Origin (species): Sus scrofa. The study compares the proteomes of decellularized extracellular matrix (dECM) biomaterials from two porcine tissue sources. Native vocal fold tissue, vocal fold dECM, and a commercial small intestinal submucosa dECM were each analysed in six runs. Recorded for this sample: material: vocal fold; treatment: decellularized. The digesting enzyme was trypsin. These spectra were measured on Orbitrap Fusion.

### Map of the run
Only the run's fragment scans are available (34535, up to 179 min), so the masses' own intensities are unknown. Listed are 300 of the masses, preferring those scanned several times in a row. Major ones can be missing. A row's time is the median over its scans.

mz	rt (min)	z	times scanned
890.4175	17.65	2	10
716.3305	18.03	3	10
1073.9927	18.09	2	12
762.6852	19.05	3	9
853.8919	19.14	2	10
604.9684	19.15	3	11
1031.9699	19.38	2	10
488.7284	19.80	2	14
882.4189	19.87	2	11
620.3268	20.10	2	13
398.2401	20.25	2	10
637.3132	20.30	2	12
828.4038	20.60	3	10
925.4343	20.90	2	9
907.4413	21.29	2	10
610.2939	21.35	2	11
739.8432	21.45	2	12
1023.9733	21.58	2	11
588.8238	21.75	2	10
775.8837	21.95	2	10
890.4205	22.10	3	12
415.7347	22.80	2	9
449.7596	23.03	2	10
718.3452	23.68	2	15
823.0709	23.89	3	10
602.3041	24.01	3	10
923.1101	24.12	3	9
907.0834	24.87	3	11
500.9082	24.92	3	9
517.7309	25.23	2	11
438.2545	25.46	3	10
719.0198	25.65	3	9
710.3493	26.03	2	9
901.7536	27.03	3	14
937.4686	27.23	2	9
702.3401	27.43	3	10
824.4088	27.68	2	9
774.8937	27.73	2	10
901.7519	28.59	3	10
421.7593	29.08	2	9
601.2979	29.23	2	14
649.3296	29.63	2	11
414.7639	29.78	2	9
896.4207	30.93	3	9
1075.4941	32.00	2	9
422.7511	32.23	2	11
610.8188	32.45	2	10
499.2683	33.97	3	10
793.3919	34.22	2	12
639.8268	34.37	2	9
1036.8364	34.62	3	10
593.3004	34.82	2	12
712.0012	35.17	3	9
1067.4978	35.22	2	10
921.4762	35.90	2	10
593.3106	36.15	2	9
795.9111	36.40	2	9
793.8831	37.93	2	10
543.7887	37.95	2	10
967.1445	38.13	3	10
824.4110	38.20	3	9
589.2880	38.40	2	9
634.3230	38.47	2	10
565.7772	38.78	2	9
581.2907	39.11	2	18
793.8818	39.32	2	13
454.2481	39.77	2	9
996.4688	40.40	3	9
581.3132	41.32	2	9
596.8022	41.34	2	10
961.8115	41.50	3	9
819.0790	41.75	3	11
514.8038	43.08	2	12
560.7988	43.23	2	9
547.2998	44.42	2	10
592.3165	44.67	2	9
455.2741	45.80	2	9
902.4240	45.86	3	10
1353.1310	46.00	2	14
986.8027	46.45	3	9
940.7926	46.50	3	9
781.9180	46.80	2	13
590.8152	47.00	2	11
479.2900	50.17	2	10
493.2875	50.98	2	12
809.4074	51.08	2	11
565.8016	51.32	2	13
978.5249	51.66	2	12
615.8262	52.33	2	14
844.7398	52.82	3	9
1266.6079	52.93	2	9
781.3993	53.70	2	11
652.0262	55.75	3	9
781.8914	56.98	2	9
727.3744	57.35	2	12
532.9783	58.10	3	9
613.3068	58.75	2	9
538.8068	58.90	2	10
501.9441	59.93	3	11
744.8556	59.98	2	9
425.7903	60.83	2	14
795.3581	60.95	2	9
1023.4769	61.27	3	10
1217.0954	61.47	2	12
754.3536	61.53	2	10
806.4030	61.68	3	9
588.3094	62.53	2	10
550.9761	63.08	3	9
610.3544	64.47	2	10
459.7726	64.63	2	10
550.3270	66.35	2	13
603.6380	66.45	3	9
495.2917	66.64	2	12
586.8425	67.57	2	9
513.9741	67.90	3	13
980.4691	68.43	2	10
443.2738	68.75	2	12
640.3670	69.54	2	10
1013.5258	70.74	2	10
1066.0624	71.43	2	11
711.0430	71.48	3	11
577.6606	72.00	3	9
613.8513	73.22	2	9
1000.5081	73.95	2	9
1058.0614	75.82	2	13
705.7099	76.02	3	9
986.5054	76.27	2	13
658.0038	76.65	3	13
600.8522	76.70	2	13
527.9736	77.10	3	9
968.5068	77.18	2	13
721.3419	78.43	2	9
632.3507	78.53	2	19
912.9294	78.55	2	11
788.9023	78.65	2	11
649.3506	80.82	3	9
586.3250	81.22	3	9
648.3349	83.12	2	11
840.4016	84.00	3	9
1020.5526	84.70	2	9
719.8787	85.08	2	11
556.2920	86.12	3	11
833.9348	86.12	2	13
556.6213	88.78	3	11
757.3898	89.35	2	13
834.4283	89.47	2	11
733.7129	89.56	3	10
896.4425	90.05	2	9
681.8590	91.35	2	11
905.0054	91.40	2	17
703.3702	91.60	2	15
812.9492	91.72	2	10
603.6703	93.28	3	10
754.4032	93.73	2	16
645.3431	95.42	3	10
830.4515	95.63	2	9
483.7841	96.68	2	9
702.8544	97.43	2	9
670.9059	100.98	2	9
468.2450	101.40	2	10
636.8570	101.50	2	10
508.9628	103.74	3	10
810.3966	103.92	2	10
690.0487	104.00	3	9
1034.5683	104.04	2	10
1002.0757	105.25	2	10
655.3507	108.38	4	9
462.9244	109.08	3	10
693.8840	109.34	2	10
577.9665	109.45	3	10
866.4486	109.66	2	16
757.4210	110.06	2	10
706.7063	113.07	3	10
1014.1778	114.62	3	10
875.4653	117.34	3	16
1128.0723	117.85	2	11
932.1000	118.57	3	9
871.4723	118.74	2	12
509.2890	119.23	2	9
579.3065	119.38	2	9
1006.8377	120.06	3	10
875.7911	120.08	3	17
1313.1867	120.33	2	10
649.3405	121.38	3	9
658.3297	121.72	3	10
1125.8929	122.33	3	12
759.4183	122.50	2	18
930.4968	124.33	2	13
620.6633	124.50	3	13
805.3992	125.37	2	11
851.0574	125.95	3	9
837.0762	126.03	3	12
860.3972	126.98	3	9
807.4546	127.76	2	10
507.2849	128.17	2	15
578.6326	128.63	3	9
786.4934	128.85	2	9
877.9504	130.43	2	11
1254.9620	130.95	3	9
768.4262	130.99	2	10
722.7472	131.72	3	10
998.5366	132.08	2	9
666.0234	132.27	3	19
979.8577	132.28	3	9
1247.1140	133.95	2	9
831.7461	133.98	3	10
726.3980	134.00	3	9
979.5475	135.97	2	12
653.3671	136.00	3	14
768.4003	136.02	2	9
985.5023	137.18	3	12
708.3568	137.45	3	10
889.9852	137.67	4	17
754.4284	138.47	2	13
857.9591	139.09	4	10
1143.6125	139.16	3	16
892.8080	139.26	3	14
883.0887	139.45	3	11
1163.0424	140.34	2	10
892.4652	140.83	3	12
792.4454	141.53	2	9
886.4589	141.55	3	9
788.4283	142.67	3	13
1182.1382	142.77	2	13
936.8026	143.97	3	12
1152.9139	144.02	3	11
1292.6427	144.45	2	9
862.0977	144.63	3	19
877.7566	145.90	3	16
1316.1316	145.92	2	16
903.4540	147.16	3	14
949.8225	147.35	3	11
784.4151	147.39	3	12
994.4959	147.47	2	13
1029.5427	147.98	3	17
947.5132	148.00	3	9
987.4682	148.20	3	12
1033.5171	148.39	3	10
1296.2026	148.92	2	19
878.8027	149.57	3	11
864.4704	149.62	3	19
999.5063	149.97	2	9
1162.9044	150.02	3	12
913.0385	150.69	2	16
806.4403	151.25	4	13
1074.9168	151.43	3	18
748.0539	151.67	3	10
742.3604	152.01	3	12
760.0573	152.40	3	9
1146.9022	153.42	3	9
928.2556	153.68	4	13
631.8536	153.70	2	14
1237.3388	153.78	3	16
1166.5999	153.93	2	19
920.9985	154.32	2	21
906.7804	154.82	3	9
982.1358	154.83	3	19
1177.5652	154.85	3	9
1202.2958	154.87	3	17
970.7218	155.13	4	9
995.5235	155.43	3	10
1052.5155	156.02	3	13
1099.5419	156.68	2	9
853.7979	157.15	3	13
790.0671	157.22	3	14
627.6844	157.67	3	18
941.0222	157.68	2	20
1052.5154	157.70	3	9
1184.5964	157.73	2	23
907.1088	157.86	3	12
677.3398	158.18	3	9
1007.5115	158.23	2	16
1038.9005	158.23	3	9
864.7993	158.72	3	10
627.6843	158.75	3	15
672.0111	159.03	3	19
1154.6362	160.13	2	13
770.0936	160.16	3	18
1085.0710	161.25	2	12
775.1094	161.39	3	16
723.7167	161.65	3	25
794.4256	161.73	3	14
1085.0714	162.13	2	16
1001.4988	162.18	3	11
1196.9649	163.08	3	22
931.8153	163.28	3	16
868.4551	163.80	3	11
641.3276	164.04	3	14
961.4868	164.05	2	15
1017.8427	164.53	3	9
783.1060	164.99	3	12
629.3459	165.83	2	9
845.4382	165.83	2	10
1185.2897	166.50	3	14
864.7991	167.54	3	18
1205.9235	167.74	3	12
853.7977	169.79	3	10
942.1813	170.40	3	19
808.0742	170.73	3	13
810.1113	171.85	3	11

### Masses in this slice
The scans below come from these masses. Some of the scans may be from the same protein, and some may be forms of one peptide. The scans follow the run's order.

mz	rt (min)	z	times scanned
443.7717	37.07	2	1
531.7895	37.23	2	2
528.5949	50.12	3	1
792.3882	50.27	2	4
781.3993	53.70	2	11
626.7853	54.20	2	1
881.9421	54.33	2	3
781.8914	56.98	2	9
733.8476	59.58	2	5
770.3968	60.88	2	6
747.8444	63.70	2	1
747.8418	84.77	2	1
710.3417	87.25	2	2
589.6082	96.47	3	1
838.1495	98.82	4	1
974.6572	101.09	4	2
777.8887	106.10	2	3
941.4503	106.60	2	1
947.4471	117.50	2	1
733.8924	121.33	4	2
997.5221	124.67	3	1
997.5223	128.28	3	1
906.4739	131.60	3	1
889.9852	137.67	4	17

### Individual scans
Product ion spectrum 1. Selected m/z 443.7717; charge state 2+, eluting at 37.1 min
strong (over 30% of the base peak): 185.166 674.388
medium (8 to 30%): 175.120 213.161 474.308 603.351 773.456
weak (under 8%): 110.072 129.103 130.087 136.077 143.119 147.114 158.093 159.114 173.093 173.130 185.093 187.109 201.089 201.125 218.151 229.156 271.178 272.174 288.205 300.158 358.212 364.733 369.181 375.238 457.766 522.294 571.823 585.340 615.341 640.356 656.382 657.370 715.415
Assignments: 158.09 [y1-17]; 159.11 [int VS-28]; 173.09 [int AE-28]; 173.13 [int SL-28]; 175.12 [y1]; 185.17 [a2]; 187.11 [int VS]; 201.09 [int AE]; 201.13 [int SL]; 213.16 [b2]; 271.18 [y2-17]; 288.21 [y2]; 300.16 [int VAE]; 358.21 [y3-17]; 375.24 [y3]; 474.31 [y4]; 585.34 [y5-18]; 603.35 [y5]; 656.38 [y6-18]; 674.39 [y6]; 773.46 [y7]
Proposed peptide: LVAEVSLR
How sure: confident, 99%

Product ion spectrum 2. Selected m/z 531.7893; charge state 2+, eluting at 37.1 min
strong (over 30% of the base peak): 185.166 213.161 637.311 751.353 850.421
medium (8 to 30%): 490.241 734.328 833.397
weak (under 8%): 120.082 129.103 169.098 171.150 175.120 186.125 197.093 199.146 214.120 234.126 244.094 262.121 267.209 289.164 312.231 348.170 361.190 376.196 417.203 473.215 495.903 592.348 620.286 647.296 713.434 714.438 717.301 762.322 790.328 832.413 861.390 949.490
Assignments: 120.08 [immonium F]; 171.15 [int VV-28]; 175.12 [y1]; 185.17 [a2]; 186.13 [int VN-28]; 199.15 [int VV]; 213.16 [b2]; 214.12 [int VN]; 234.13 [int NF-28]; 262.12 [int NF]; 289.16 [y2]; 312.23 [b3]; 361.19 [int VNF]; 376.20 [y3]; 417.20 [y7-17(2+)]; 473.22 [y4-17]; 490.24 [y4]; 620.29 [y5-17]; 637.31 [y5]; 734.33 [y6-17]; 751.35 [y6]; 832.41 [y7-18]; 833.40 [y7-17]; 850.42 [y7]; 949.49 [y8]
Proposed peptide: LVVNFNSNR
How sure: confident, 99%

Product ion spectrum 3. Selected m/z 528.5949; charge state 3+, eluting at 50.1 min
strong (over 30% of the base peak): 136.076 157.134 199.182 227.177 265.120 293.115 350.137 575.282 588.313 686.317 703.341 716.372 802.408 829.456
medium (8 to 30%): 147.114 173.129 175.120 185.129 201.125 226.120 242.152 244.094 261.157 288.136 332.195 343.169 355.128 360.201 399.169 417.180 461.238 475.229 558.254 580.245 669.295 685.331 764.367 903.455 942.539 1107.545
Assignments: 136.08 [immonium Y]; 147.11 [y1]; 157.13 [a2]; 173.13 [int TV-28]; 185.13 [b2]; 201.13 [int TV]; 244.09 [int NE]; 261.16 [y2]; 265.12 [int YE-28]; 293.12 [int YE]; 332.20 [y3]; 343.17 [y6-18(2+)]; 350.14 [int YEG]; 461.24 [y4]; 558.25 [y5-17]; 575.28 [y5]; 685.33 [y6-18]; 686.32 [y6-17]; 703.34 [y6]; 764.37 [b7-18]; 802.41 [y7]; 903.46 [y8]; 1107.55 [y10]
Proposed peptide: AIYEGFTVQNEANK
How sure: confident, 99%

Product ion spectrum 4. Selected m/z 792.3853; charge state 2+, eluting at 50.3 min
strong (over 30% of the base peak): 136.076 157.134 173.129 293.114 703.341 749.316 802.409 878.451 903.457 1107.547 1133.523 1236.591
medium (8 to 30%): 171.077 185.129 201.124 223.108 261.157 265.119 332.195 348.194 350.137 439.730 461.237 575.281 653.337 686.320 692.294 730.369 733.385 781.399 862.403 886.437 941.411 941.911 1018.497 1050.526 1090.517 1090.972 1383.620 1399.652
The same neutral mass as scan 3, in a different charge state and at about the same time. Shared peaks include that scan's y2, y3, y4, y5, y6, y7, y8 and y10.
Assignments: 136.08 [immonium Y]; 157.13 [a2]; 173.13 [int TV-28]; 185.13 [b2]; 201.12 [int TV]; 261.16 [y2]; 265.12 [int YE-28]; 293.11 [int YE]; 332.20 [y3]; 348.19 [b3]; 350.14 [int YEG]; 461.24 [y4]; 575.28 [y5]; 686.32 [y6-17]; 703.34 [y6]; 802.41 [y7]; 886.44 [y8-17]; 903.46 [y8]; 1050.53 [y9]; 1090.52 [y10-17]; 1107.55 [y10]; 1236.59 [y11]; 1399.65 [y12]
Proposed peptide: AIYEGFTVQNEANK
How sure: confident, 99%

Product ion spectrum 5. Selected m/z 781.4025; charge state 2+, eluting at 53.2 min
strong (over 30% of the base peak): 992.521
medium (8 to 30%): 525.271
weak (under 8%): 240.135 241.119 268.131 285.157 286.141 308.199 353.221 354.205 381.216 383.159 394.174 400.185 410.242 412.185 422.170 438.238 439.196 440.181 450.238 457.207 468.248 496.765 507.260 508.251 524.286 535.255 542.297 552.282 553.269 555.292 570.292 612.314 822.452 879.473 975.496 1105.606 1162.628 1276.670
Assignments: 268.13 [int TPS-18]; 286.14 [int TPS]; 439.20 [b5-18]; 440.18 [b5-17]; 457.21 [b5]; 542.30 [a6]; 552.28 [b6-18]; 553.27 [b6-17]; 570.29 [b6]; 992.52 [y8]; 1105.61 [y9]
Proposed peptide: NGTPSLFDWLLELG
How sure: tentative, 60%

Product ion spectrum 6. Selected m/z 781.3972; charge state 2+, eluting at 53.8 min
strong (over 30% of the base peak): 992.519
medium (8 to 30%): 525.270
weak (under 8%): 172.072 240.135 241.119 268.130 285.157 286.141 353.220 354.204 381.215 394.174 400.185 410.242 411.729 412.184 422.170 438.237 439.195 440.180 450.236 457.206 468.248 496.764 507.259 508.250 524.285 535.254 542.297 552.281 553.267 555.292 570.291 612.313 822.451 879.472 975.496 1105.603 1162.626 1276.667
Assignments: 172.07 [b2]; 268.13 [int TPS-18]; 286.14 [int TPS]; 439.20 [b5-18]; 440.18 [b5-17]; 457.21 [b5]; 542.30 [a6]; 552.28 [b6-18]; 553.27 [b6-17]; 570.29 [b6]; 992.52 [y8]; 1105.60 [y9]
Proposed peptide: NGTPSLFDWLLELG
How sure: tentative, 60%

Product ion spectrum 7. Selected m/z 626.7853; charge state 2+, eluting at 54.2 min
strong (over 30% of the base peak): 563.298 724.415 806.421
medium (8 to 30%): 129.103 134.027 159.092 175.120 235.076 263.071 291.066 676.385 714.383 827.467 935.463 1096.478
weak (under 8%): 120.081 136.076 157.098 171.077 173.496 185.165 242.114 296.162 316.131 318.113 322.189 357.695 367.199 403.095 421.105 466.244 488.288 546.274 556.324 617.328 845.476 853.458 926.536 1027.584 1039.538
Assignments: no ion series assigned
Proposed peptide: no reliable match

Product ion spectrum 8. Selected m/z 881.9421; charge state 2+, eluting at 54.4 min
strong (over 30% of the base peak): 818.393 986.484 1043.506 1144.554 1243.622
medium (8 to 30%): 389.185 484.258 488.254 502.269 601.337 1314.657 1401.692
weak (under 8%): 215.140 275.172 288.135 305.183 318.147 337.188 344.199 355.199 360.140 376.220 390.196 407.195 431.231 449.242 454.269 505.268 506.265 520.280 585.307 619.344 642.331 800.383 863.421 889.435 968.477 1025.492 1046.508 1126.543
Assignments: 215.14 [b2]; 305.18 [y3]; 344.20 [b3-18]; 355.20 [int VTGP]; 376.22 [y4]; 407.20 [int TFSA]; 431.23 [b4-18]; 449.24 [b4]; 502.27 [b5-18]; 505.27 [y5]; 520.28 [b5]; 601.34 [b6-18]; 619.34 [b6]; 800.38 [y8-18]; 818.39 [y8]; 889.44 [y9]; 968.48 [y10-18]; 986.48 [y10]; 1025.49 [y11-18]; 1043.51 [y11]; 1126.54 [y12-18]; 1144.55 [y12]; 1243.62 [y13]; 1314.66 [y14]; 1401.69 [y15]
Proposed peptide: LTFSAVTGPAPSEEAGTK
How sure: confident, 99%

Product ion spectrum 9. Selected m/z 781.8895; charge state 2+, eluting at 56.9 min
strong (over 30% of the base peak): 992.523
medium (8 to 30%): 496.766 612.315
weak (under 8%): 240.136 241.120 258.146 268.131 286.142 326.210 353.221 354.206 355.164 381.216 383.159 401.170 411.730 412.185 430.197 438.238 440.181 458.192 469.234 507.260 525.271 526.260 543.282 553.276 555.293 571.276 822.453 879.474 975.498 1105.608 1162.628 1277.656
Assignments: no ion series assigned
Proposed peptide: no confident match

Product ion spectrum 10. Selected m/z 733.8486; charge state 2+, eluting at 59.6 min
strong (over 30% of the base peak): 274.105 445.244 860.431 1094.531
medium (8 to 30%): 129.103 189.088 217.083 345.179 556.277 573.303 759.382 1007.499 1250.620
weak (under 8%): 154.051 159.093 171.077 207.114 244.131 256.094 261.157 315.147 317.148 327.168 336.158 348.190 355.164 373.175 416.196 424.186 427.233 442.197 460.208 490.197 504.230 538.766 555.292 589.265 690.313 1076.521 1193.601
Assignments: 129.10 [y1-18]; 159.09 [immonium W]; 189.09 [a2]; 217.08 [b2]; 244.13 [y3-17]; 256.09 [b3-18]; 261.16 [y3]; 274.11 [b3]; 315.15 [int WQ]; 336.16 [int SFT]; 345.18 [a4]; 348.19 [y4]; 355.16 [b4-18]; 373.18 [b4]; 416.20 [int TWQ]; 427.23 [y5-18]; 442.20 [b5-18]; 445.24 [y5]; 460.21 [b5]; 538.77 [y10-18(2+)]; 555.29 [y6-18]; 556.28 [y6-17]; 573.30 [y6]; 589.27 [b6-18]; 690.31 [b7-18]; 759.38 [y7]; 860.43 [y8]; 1007.50 [y9]; 1076.52 [y10-18]; 1094.53 [y10]; 1193.60 [y11]; 1250.62 [y12]
Proposed peptide: SEGVSFTWQPSGGK
How sure: confident, 99%

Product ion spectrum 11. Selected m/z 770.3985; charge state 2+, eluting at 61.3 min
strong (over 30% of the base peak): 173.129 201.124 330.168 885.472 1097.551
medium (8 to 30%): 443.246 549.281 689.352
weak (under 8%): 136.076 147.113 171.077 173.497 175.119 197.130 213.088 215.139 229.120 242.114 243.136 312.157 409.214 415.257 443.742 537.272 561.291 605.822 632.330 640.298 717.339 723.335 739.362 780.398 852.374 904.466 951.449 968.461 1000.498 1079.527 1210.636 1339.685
Assignments: 147.11 [y1]; 173.13 [a2]; 197.13 [int PV]; 201.12 [b2]; 213.09 [int PD]; 215.14 [int EI-28]; 229.12 [int VE]; 243.14 [int EI]; 312.16 [b3-18]; 330.17 [b3]; 537.27 [int PDPVGA]; 549.28 [y11(2+)]; 561.29 [y5]; 605.82 [y12(2+)]; 632.33 [y6]; 689.35 [y7]; 885.47 [y9]; 1000.50 [y10]; 1097.55 [y11]; 1210.64 [y12]; 1339.69 [y13]
Proposed peptide: TVEIPDPVGAGEEVK
How sure: confident, 99%

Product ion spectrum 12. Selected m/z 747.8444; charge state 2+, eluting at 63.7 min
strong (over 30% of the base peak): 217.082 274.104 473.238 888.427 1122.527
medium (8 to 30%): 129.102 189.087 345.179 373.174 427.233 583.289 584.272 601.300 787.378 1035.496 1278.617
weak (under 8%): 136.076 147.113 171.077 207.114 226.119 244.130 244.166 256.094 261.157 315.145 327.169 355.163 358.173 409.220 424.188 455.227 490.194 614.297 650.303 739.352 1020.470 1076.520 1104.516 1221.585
Relative to scan 10, the neutral mass is about 27.99 Da heavier. The peaks in common include scan 10's b2, b3, b4 and y3. Moved by the same mass: scan 10's y5 to 473.24, y6 to 601.30, y7 to 787.38, y8 to 888.43, y9 to 1035.50.
Assignments: 129.10 [y1-18]; 147.11 [y1]; 189.09 [a2]; 217.08 [b2]; 226.12 [int QP]; 244.13 [y3-17]; 256.09 [b3-18]; 261.16 [y3]; 274.10 [b3]; 315.15 [int WQ]; 345.18 [a4]; 355.16 [b4-18]; 358.17 [y4-18]; 373.17 [b4]; 455.23 [y5-18]; 473.24 [y5]; 583.29 [y6-18]; 584.27 [y6-17]; 601.30 [y6]; 787.38 [y7]; 888.43 [y8]; 1035.50 [y9]; 1104.52 [y10-18]; 1122.53 [y10]; 1221.59 [y11]; 1278.62 [y12]
Proposed peptide: SEGVSFTWQPS[+27.9949]GGK
How sure: fairly confident, 90%

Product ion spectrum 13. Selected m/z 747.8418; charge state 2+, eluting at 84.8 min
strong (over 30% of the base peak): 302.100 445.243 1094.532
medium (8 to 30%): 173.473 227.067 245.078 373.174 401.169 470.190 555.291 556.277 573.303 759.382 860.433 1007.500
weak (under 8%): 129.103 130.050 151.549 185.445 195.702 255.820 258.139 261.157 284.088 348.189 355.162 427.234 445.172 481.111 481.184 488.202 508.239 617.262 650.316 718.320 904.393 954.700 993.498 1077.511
Against scan 10, the neutral mass is about 27.99 Da heavier. Shared peaks include scan 10's y3, y4, y5, y6, y7, y8, y9 and y10. Moved by the same mass: scan 10's b3 to 302.10, b4 to 401.17, b5 to 488.20.
Assignments: 129.10 [y1-18]; 227.07 [b2-18]; 245.08 [b2]; 261.16 [y3]; 284.09 [b3-18]; 302.10 [b3]; 348.19 [y4]; 373.17 [a4]; 401.17 [b4]; 427.23 [y5-18]; 445.24 [y5]; 470.19 [b5-18]; 488.20 [b5]; 555.29 [y6-18]; 556.28 [y6-17]; 573.30 [y6]; 617.26 [b6-18]; 759.38 [y7]; 860.43 [y8]; 904.39 [b8-18]; 1007.50 [y9]; 1077.51 [y10-17]; 1094.53 [y10]
Proposed peptide: [+27.9949]-SEGVSFTWQPSGGK
How sure: fairly confident, 85%

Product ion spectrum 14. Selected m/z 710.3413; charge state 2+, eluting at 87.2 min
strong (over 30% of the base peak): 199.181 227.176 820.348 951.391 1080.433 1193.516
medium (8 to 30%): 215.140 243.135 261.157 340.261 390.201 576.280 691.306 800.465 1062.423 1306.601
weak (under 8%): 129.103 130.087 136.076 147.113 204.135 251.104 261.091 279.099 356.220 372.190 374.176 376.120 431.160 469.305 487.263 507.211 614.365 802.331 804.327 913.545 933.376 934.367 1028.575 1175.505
Assignments: 129.10 [y1-18]; 130.09 [y1-17]; 147.11 [y1]; 199.18 [a2]; 204.14 [y2]; 215.14 [int IE-28]; 227.18 [b2]; 243.14 [int IE]; 261.09 [int EM]; 261.16 [y3]; 340.26 [b3]; 356.22 [int LIE]; 372.19 [y4-18]; 374.18 [int IEM]; 376.12 [int MED]; 390.20 [y4]; 431.16 [int EDW]; 469.31 [b4]; 487.26 [int LIEM]; 576.28 [y5]; 691.31 [y6]; 820.35 [y7]; 933.38 [y8-18]; 934.37 [y8-17]; 951.39 [y8]; 1062.42 [y9-18]; 1080.43 [y9]; 1175.51 [y10-18]; 1193.52 [y10]; 1306.60 [y11]
Proposed peptide: LLIEMEDWEGGK
How sure: confident, 99%

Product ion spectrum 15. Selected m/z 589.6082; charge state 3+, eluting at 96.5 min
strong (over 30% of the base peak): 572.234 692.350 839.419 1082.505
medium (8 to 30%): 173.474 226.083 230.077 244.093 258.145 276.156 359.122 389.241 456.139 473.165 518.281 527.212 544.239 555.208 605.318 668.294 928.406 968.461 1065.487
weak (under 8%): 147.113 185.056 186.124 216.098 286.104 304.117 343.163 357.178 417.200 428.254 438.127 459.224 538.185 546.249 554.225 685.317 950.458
Assignments: 147.11 [y1]; 216.10 [int NE-28]; 226.08 [int NE-18]; 230.08 [b2]; 244.09 [int NE]; 258.15 [y2-18]; 276.16 [y2]; 286.10 [int SSE-18]; 304.12 [int SSE]; 343.16 [int ENV]; 357.18 [int INE]; 359.12 [b3]; 389.24 [y3]; 417.20 [int SSEL]; 456.14 [b4-17]; 473.17 [b4]; 518.28 [y4]; 544.24 [a5]; 554.23 [b5-18]; 555.21 [b5-17]; 572.23 [b5]; 605.32 [y5]; 668.29 [b6-17]; 685.32 [b6]; 692.35 [y6]; 839.42 [y7]; 928.41 [b8]; 950.46 [y8-18]; 968.46 [y8]; 1065.49 [y9-17]; 1082.51 [y9]
Proposed peptide: DNENVINEFSSELEK
How sure: confident, 99%

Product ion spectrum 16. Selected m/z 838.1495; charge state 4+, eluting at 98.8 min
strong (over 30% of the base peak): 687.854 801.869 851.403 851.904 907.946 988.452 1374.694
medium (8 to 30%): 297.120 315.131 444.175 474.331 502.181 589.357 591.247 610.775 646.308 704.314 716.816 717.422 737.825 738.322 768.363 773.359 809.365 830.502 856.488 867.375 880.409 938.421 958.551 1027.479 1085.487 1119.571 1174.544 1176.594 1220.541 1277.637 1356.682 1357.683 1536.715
Assignments: 474.33 [y4]; 589.36 [y5]; 610.78 [b12(2+)]; 687.85 [y12(2+)]; 716.82 [b14(2+)]; 717.42 [y6]; 768.36 [y13(2+)]; 773.36 [b15(2+)]; 801.87 [b16(2+)]; 830.50 [y7]; 851.40 [b17(2+)]; 851.90 [b17(2+) isotope]; 907.95 [b18(2+)]; 988.45 [b19(2+)]; 1119.57 [y9]; 1176.59 [y10]; 1220.54 [b12]; 1277.64 [y11]; 1356.68 [y12-18]; 1357.68 [y12-17]; 1374.69 [y12]
Proposed peptide: KPPDAGGC[+58.0055]LHADPDLGVLC[+58.0055]PTGC[+58.0055]QLQDTLLK
How sure: confident, 99%

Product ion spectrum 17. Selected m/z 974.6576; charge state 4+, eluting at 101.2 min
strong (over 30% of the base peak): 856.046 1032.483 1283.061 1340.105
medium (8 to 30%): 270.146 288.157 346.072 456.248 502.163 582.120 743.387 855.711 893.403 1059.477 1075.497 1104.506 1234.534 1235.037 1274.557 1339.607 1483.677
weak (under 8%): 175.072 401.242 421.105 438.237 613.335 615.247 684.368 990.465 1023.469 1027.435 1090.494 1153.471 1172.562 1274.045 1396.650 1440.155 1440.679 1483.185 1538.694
Assignments: 175.07 [a2]; 270.15 [int SSI-18]; 288.16 [int SSI]; 346.07 [b3-18]; 401.24 [int SSIL]; 421.11 [b4]; 502.16 [int PGC[+58.0055]AD]; 582.12 [b5]; 613.34 [y5]; 684.37 [y6]; 855.71 [y23(3+)]; 856.05 [y23(3+) isotope]; 893.40 [y24(3+)]; 1032.48 [y18(2+)]; 1104.51 [y10]; 1234.53 [y22(2+)]; 1235.04 [y22(2+) isotope]; 1274.56 [y23-17(2+)]; 1283.06 [y23(2+)]; 1339.61 [y24(2+)]; 1340.11 [y24(2+) isotope]; 1483.19 [y27(2+)]; 1483.68 [y27(2+) isotope]; 1538.69 [y14]
Proposed peptide: DSC[+58.0055]GC[+58.0055]YSVSSILPGC[+58.0055]ADPWNKGETFSC[+58.0055]TAAHSELK
How sure: fairly confident, 90%

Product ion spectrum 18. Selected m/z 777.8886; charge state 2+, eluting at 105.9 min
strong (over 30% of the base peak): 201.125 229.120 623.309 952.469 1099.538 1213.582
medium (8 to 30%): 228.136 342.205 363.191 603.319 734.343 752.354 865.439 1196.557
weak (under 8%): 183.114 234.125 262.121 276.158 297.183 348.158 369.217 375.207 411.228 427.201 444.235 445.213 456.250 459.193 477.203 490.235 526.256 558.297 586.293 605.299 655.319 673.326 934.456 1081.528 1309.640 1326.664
Assignments: 201.13 [a2]; 228.14 [int LN]; 229.12 [b2]; 234.13 [int NF-28]; 262.12 [int NF]; 276.16 [y2]; 342.21 [b3]; 348.16 [int PYS]; 363.19 [y3]; 375.21 [int LNF]; 456.25 [b4]; 477.20 [int EPYS]; 526.26 [y4]; 586.29 [b5-17]; 603.32 [b5]; 605.30 [y5-18]; 623.31 [y5]; 655.32 [y11-17(2+)]; 673.33 [b6-17]; 734.34 [y6-18]; 752.35 [y6]; 865.44 [y7]; 934.46 [y8-18]; 952.47 [y8]; 1081.53 [y9-18]; 1099.54 [y9]; 1196.56 [y10-17]; 1213.58 [y10]; 1309.64 [y11-17]; 1326.66 [y11]
Proposed peptide: DLLNFSLEPYSEK
How sure: confident, 99%

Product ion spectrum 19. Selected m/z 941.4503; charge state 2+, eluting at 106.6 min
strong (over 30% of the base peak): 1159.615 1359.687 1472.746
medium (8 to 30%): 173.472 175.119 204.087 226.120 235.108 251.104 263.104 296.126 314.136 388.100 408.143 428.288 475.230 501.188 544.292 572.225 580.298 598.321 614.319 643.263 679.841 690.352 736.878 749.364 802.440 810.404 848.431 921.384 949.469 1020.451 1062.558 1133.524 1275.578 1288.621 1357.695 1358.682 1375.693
Assignments: 175.12 [y1]; 235.11 [a2]; 263.10 [b2]; 296.13 [int PSE-18]; 314.14 [int PSE]; 679.84 [y12-17(2+)]; 736.88 [y13(2+)]; 749.36 [y6]; 810.40 [y14(2+)]; 848.43 [y7]; 949.47 [y8]; 1062.56 [y9]; 1159.62 [y10]; 1357.70 [y12-18]; 1358.68 [y12-17]; 1375.69 [y12]; 1472.75 [y13]
Proposed peptide: DFFPSEPLTVTWSP[+15.9949]SR
How sure: tentative, 40%
Not ruled out: DFFPSEPLTVTW[+15.9949]SPSR, doubtful, 30%

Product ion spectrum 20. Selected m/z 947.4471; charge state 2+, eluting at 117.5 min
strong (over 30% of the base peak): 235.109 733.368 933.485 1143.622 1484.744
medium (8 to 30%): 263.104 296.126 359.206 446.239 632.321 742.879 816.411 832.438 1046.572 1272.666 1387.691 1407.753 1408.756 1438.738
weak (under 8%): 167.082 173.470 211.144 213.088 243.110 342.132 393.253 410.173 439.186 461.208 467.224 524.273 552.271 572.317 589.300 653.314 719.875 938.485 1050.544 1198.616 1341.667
Assignments: 211.14 [int PL]; 213.09 [int PS[+27.9949]]; 235.11 [a2]; 263.10 [b2]; 342.13 [int PS[+27.9949]E]; 359.21 [y3]; 410.17 [b3]; 439.19 [int PS[+27.9949]EP]; 446.24 [y4]; 552.27 [int PS[+27.9949]EPL]; 572.32 [y10(2+)]; 632.32 [y5]; 653.31 [int PS[+27.9949]EPLT]; 733.37 [y6]; 742.88 [y13(2+)]; 816.41 [y14(2+)]; 832.44 [y7]; 933.49 [y8]; 1046.57 [y9]; 1143.62 [y10]; 1272.67 [y11]; 1387.69 [y12]; 1484.74 [y13]
Proposed peptide: DFFPS[+27.9949]EPLTVTWSPSR
How sure: fairly confident, 90%

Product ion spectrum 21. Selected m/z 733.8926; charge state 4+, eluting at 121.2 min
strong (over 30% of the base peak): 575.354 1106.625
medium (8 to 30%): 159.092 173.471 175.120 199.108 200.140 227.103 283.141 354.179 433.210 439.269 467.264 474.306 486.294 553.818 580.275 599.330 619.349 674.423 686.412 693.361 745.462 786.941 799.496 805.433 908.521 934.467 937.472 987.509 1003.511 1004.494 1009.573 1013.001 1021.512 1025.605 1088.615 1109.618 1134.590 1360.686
Assignments: 159.09 [immonium W]; 175.12 [y1]; 199.11 [int PT]; 227.10 [b2-17]; 283.14 [int PGQ]; 354.18 [int PGQA]; 433.21 [int PTYA]; 467.26 [int PGQAI]; 474.31 [y4]; 553.82 [y10(2+)]; 575.35 [y5]; 580.28 [int PEPGQA]; 619.35 [b5]; 674.42 [y6]; 745.46 [y7]; 786.94 [y15(2+)]; 805.43 [b6]; 908.52 [y8]; 934.47 [b7]; 1009.57 [y9]; 1021.51 [b8]; 1088.62 [y10-18]; 1106.63 [y10]; 1134.59 [b9]; 1360.69 [b11]
Proposed peptide: DKYLVWESLPEPGQAIPTYAVTSVLR
How sure: confident, 99%

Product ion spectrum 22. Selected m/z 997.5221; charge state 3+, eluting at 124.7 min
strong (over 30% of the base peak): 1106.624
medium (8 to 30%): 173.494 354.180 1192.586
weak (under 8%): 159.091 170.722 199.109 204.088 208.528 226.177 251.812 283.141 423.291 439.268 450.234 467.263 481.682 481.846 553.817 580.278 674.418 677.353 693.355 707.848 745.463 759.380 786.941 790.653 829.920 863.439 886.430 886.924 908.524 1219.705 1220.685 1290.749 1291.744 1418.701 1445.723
Assignments: 159.09 [immonium W]; 199.11 [int PT]; 283.14 [int PGQ]; 354.18 [int PGQA]; 467.26 [int PGQAI]; 553.82 [y10(2+)]; 580.28 [int PEPGQA]; 674.42 [y6]; 677.35 [b5]; 745.46 [y7]; 786.94 [y15(2+)]; 863.44 [b6]; 886.43 [b15(2+)]; 886.92 [b15(2+) isotope]; 908.52 [y8]; 1106.62 [y10]; 1192.59 [b9]; 1219.71 [y11]; 1290.75 [y12]; 1291.74 [y12 isotope]; 1418.70 [b11]
Proposed peptide: DK[+58.0055]YLVWESLPEPGQAIPTYAVTSVLR
How sure: doubtful, 35%

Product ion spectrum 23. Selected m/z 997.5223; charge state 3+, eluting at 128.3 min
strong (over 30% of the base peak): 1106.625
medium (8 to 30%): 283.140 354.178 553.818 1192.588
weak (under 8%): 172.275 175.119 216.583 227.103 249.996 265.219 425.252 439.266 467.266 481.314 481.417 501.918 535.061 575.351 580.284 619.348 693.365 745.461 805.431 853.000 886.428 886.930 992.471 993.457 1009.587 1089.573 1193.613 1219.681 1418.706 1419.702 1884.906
Assignments: no ion series assigned
Proposed peptide: unassigned

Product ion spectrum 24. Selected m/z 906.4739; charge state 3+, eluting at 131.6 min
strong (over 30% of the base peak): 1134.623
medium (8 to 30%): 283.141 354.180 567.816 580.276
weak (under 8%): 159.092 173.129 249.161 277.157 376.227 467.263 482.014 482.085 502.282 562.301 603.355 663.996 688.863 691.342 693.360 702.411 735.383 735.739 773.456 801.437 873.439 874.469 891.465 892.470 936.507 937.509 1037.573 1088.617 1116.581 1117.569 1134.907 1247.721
Assignments: 159.09 [immonium W]; 249.16 [a2]; 277.16 [b2]; 283.14 [int PGQ]; 354.18 [int PGQA]; 376.23 [b3]; 467.26 [int PGQAI]; 562.30 [b4]; 567.82 [y10(2+)]; 580.28 [int PEPGQA]; 603.36 [y5]; 691.34 [b5]; 702.41 [y6]; 773.46 [y7]; 873.44 [b7-18]; 891.47 [b7]; 936.51 [y8]; 937.51 [y8 isotope]; 1037.57 [y9]; 1117.57 [b9]; 1134.62 [y10]; 1247.72 [y11]
Proposed peptide: YLVWESLPEPGQAIPTYAVTS[+27.9949]VLR
How sure: leaning, 65%
Not ruled out: YLVWESLPEPGQAIPTYAVT[+27.9949]SVLR, doubtful, 25%

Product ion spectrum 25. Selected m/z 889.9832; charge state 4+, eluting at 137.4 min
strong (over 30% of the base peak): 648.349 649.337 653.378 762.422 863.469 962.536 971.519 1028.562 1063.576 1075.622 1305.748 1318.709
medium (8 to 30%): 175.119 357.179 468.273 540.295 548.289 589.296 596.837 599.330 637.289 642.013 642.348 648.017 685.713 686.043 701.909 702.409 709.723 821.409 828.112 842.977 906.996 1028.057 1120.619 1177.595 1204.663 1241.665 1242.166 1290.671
Assignments: 175.12 [y1]; 357.18 [int LNE]; 468.27 [b12(3+)]; 540.30 [b9(2+)]; 548.29 [y4]; 596.84 [b10(2+)]; 637.29 [int PPPSEE]; 648.02 [b17(3+)]; 648.35 [b17(3+) isotope]; 649.34 [y5]; 653.38 [b11(2+)]; 685.71 [b18(3+)]; 686.04 [b18(3+) isotope]; 701.91 [b12(2+)]; 702.41 [b12(2+) isotope]; 762.42 [y6]; 828.11 [b22(3+)]; 863.47 [y7]; 907.00 [b16(2+)]; 962.54 [y8]; 971.52 [b17(2+)]; 1028.06 [b18(2+)]; 1028.56 [b18(2+) isotope]; 1063.58 [b19(2+)]; 1075.62 [y9]; 1204.66 [y10]; 1241.67 [b22(2+)]; 1242.17 [b22(2+) isotope]; 1305.75 [b11]; 1318.71 [y11]
Proposed peptide: VNTFRPQVHLLPPPSEELALNELVTLTC[+58.0055]LVR
How sure: confident, 99%

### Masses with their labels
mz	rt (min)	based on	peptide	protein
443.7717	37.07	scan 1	LVAEVSLR	TGM2
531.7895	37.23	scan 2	LVVNFNSNR	TGM2
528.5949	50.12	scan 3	AIYEGFTVQNEANK	Fibrinogen beta chain (A0A480TMT6)
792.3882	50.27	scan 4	AIYEGFTVQNEANK	Fibrinogen beta chain (A0A480TMT6)
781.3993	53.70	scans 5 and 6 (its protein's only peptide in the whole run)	NGTPSLFDWLLELG (uncertain)	A-kinase anchor 110kDa C-terminal domain-containing protein (A0A4X1TZ96), if the peptide is right (rests on one peptide)
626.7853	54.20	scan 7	unknown	-
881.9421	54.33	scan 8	LTFSAVTGPAPSEEAGTK	TGM2
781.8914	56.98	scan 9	unknown	-
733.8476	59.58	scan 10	SEGVSFTWQPSGGK	IgM (A0A480QMR6)
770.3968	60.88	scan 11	TVEIPDPVGAGEEVK	TGM2
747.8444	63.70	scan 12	SEGVSFTWQPS[+27.9949]GGK	IgM (A0A480QMR6)
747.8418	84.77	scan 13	[+27.9949]-SEGVSFTWQPSGGK	IgM (A0A480QMR6)
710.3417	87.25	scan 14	LLIEMEDWEGGK	Fibrinogen beta chain (A0A480TMT6)
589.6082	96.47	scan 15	DNENVINEFSSELEK	Fibrinogen beta chain (A0A480TMT6)
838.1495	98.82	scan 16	KPPDAGGC[+58.0055]LHADPDLGVLC[+58.0055]PTGC[+58.0055]QLQDTLLK	Fibrinogen beta chain (A0A480TMT6)
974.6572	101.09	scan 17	DSC[+58.0055]GC[+58.0055]YSVSSILPGC[+58.0055]ADPWNKGETFSC[+58.0055]TAAHSELK	IgM (A0A480QMR6)
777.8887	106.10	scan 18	DLLNFSLEPYSEK	TGM2
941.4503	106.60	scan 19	DFFPSEPLTVTWSP[+15.9949]SR (only a guess)	IgM (A0A480QMR6), if the peptide is right
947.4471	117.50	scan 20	DFFPS[+27.9949]EPLTVTWSPSR	IgM (A0A480QMR6)
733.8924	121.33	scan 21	DKYLVWESLPEPGQAIPTYAVTSVLR	IgM (A0A480QMR6)
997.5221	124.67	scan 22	DK[+58.0055]YLVWESLPEPGQAIPTYAVTSVLR (only a guess)	IgM (A0A480QMR6), if the peptide is right
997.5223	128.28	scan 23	unknown	-
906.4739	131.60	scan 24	YLVWESLPEPGQAIPTYAVTS[+27.9949]VLR (site uncertain)	IgM (A0A480QMR6)
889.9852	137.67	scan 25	VNTFRPQVHLLPPPSEELALNELVTLTC[+58.0055]LVR	IgM (A0A480QMR6)

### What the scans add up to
- Scans 1, 2, 8, 11 and 18: 5 peptides of Protein-glutamine gamma-glutamyltransferase 2 (TGM2, A0A8D1U9A1). These scans cover residues 57-74, 528-540, 603-610, 635-649 and 664-672 of its 687 residues.
- Scans 3, 4, 14, 15 and 16: 4 peptides of Fibrinogen beta chain (A0A480TMT6). These scans cover residues 92-122, 168-182, 344-355 and 358-371 of its 495 residues.
- Scans 10, 12, 13, 17, 20, 21, 24 and 25: 6 peptides of IgM (A0A480QMR6). These scans cover residues 69-84, 182-195, 205-239, 251-281 and 302-327 of its 381 residues. Scans 19 and 22 may belong here too.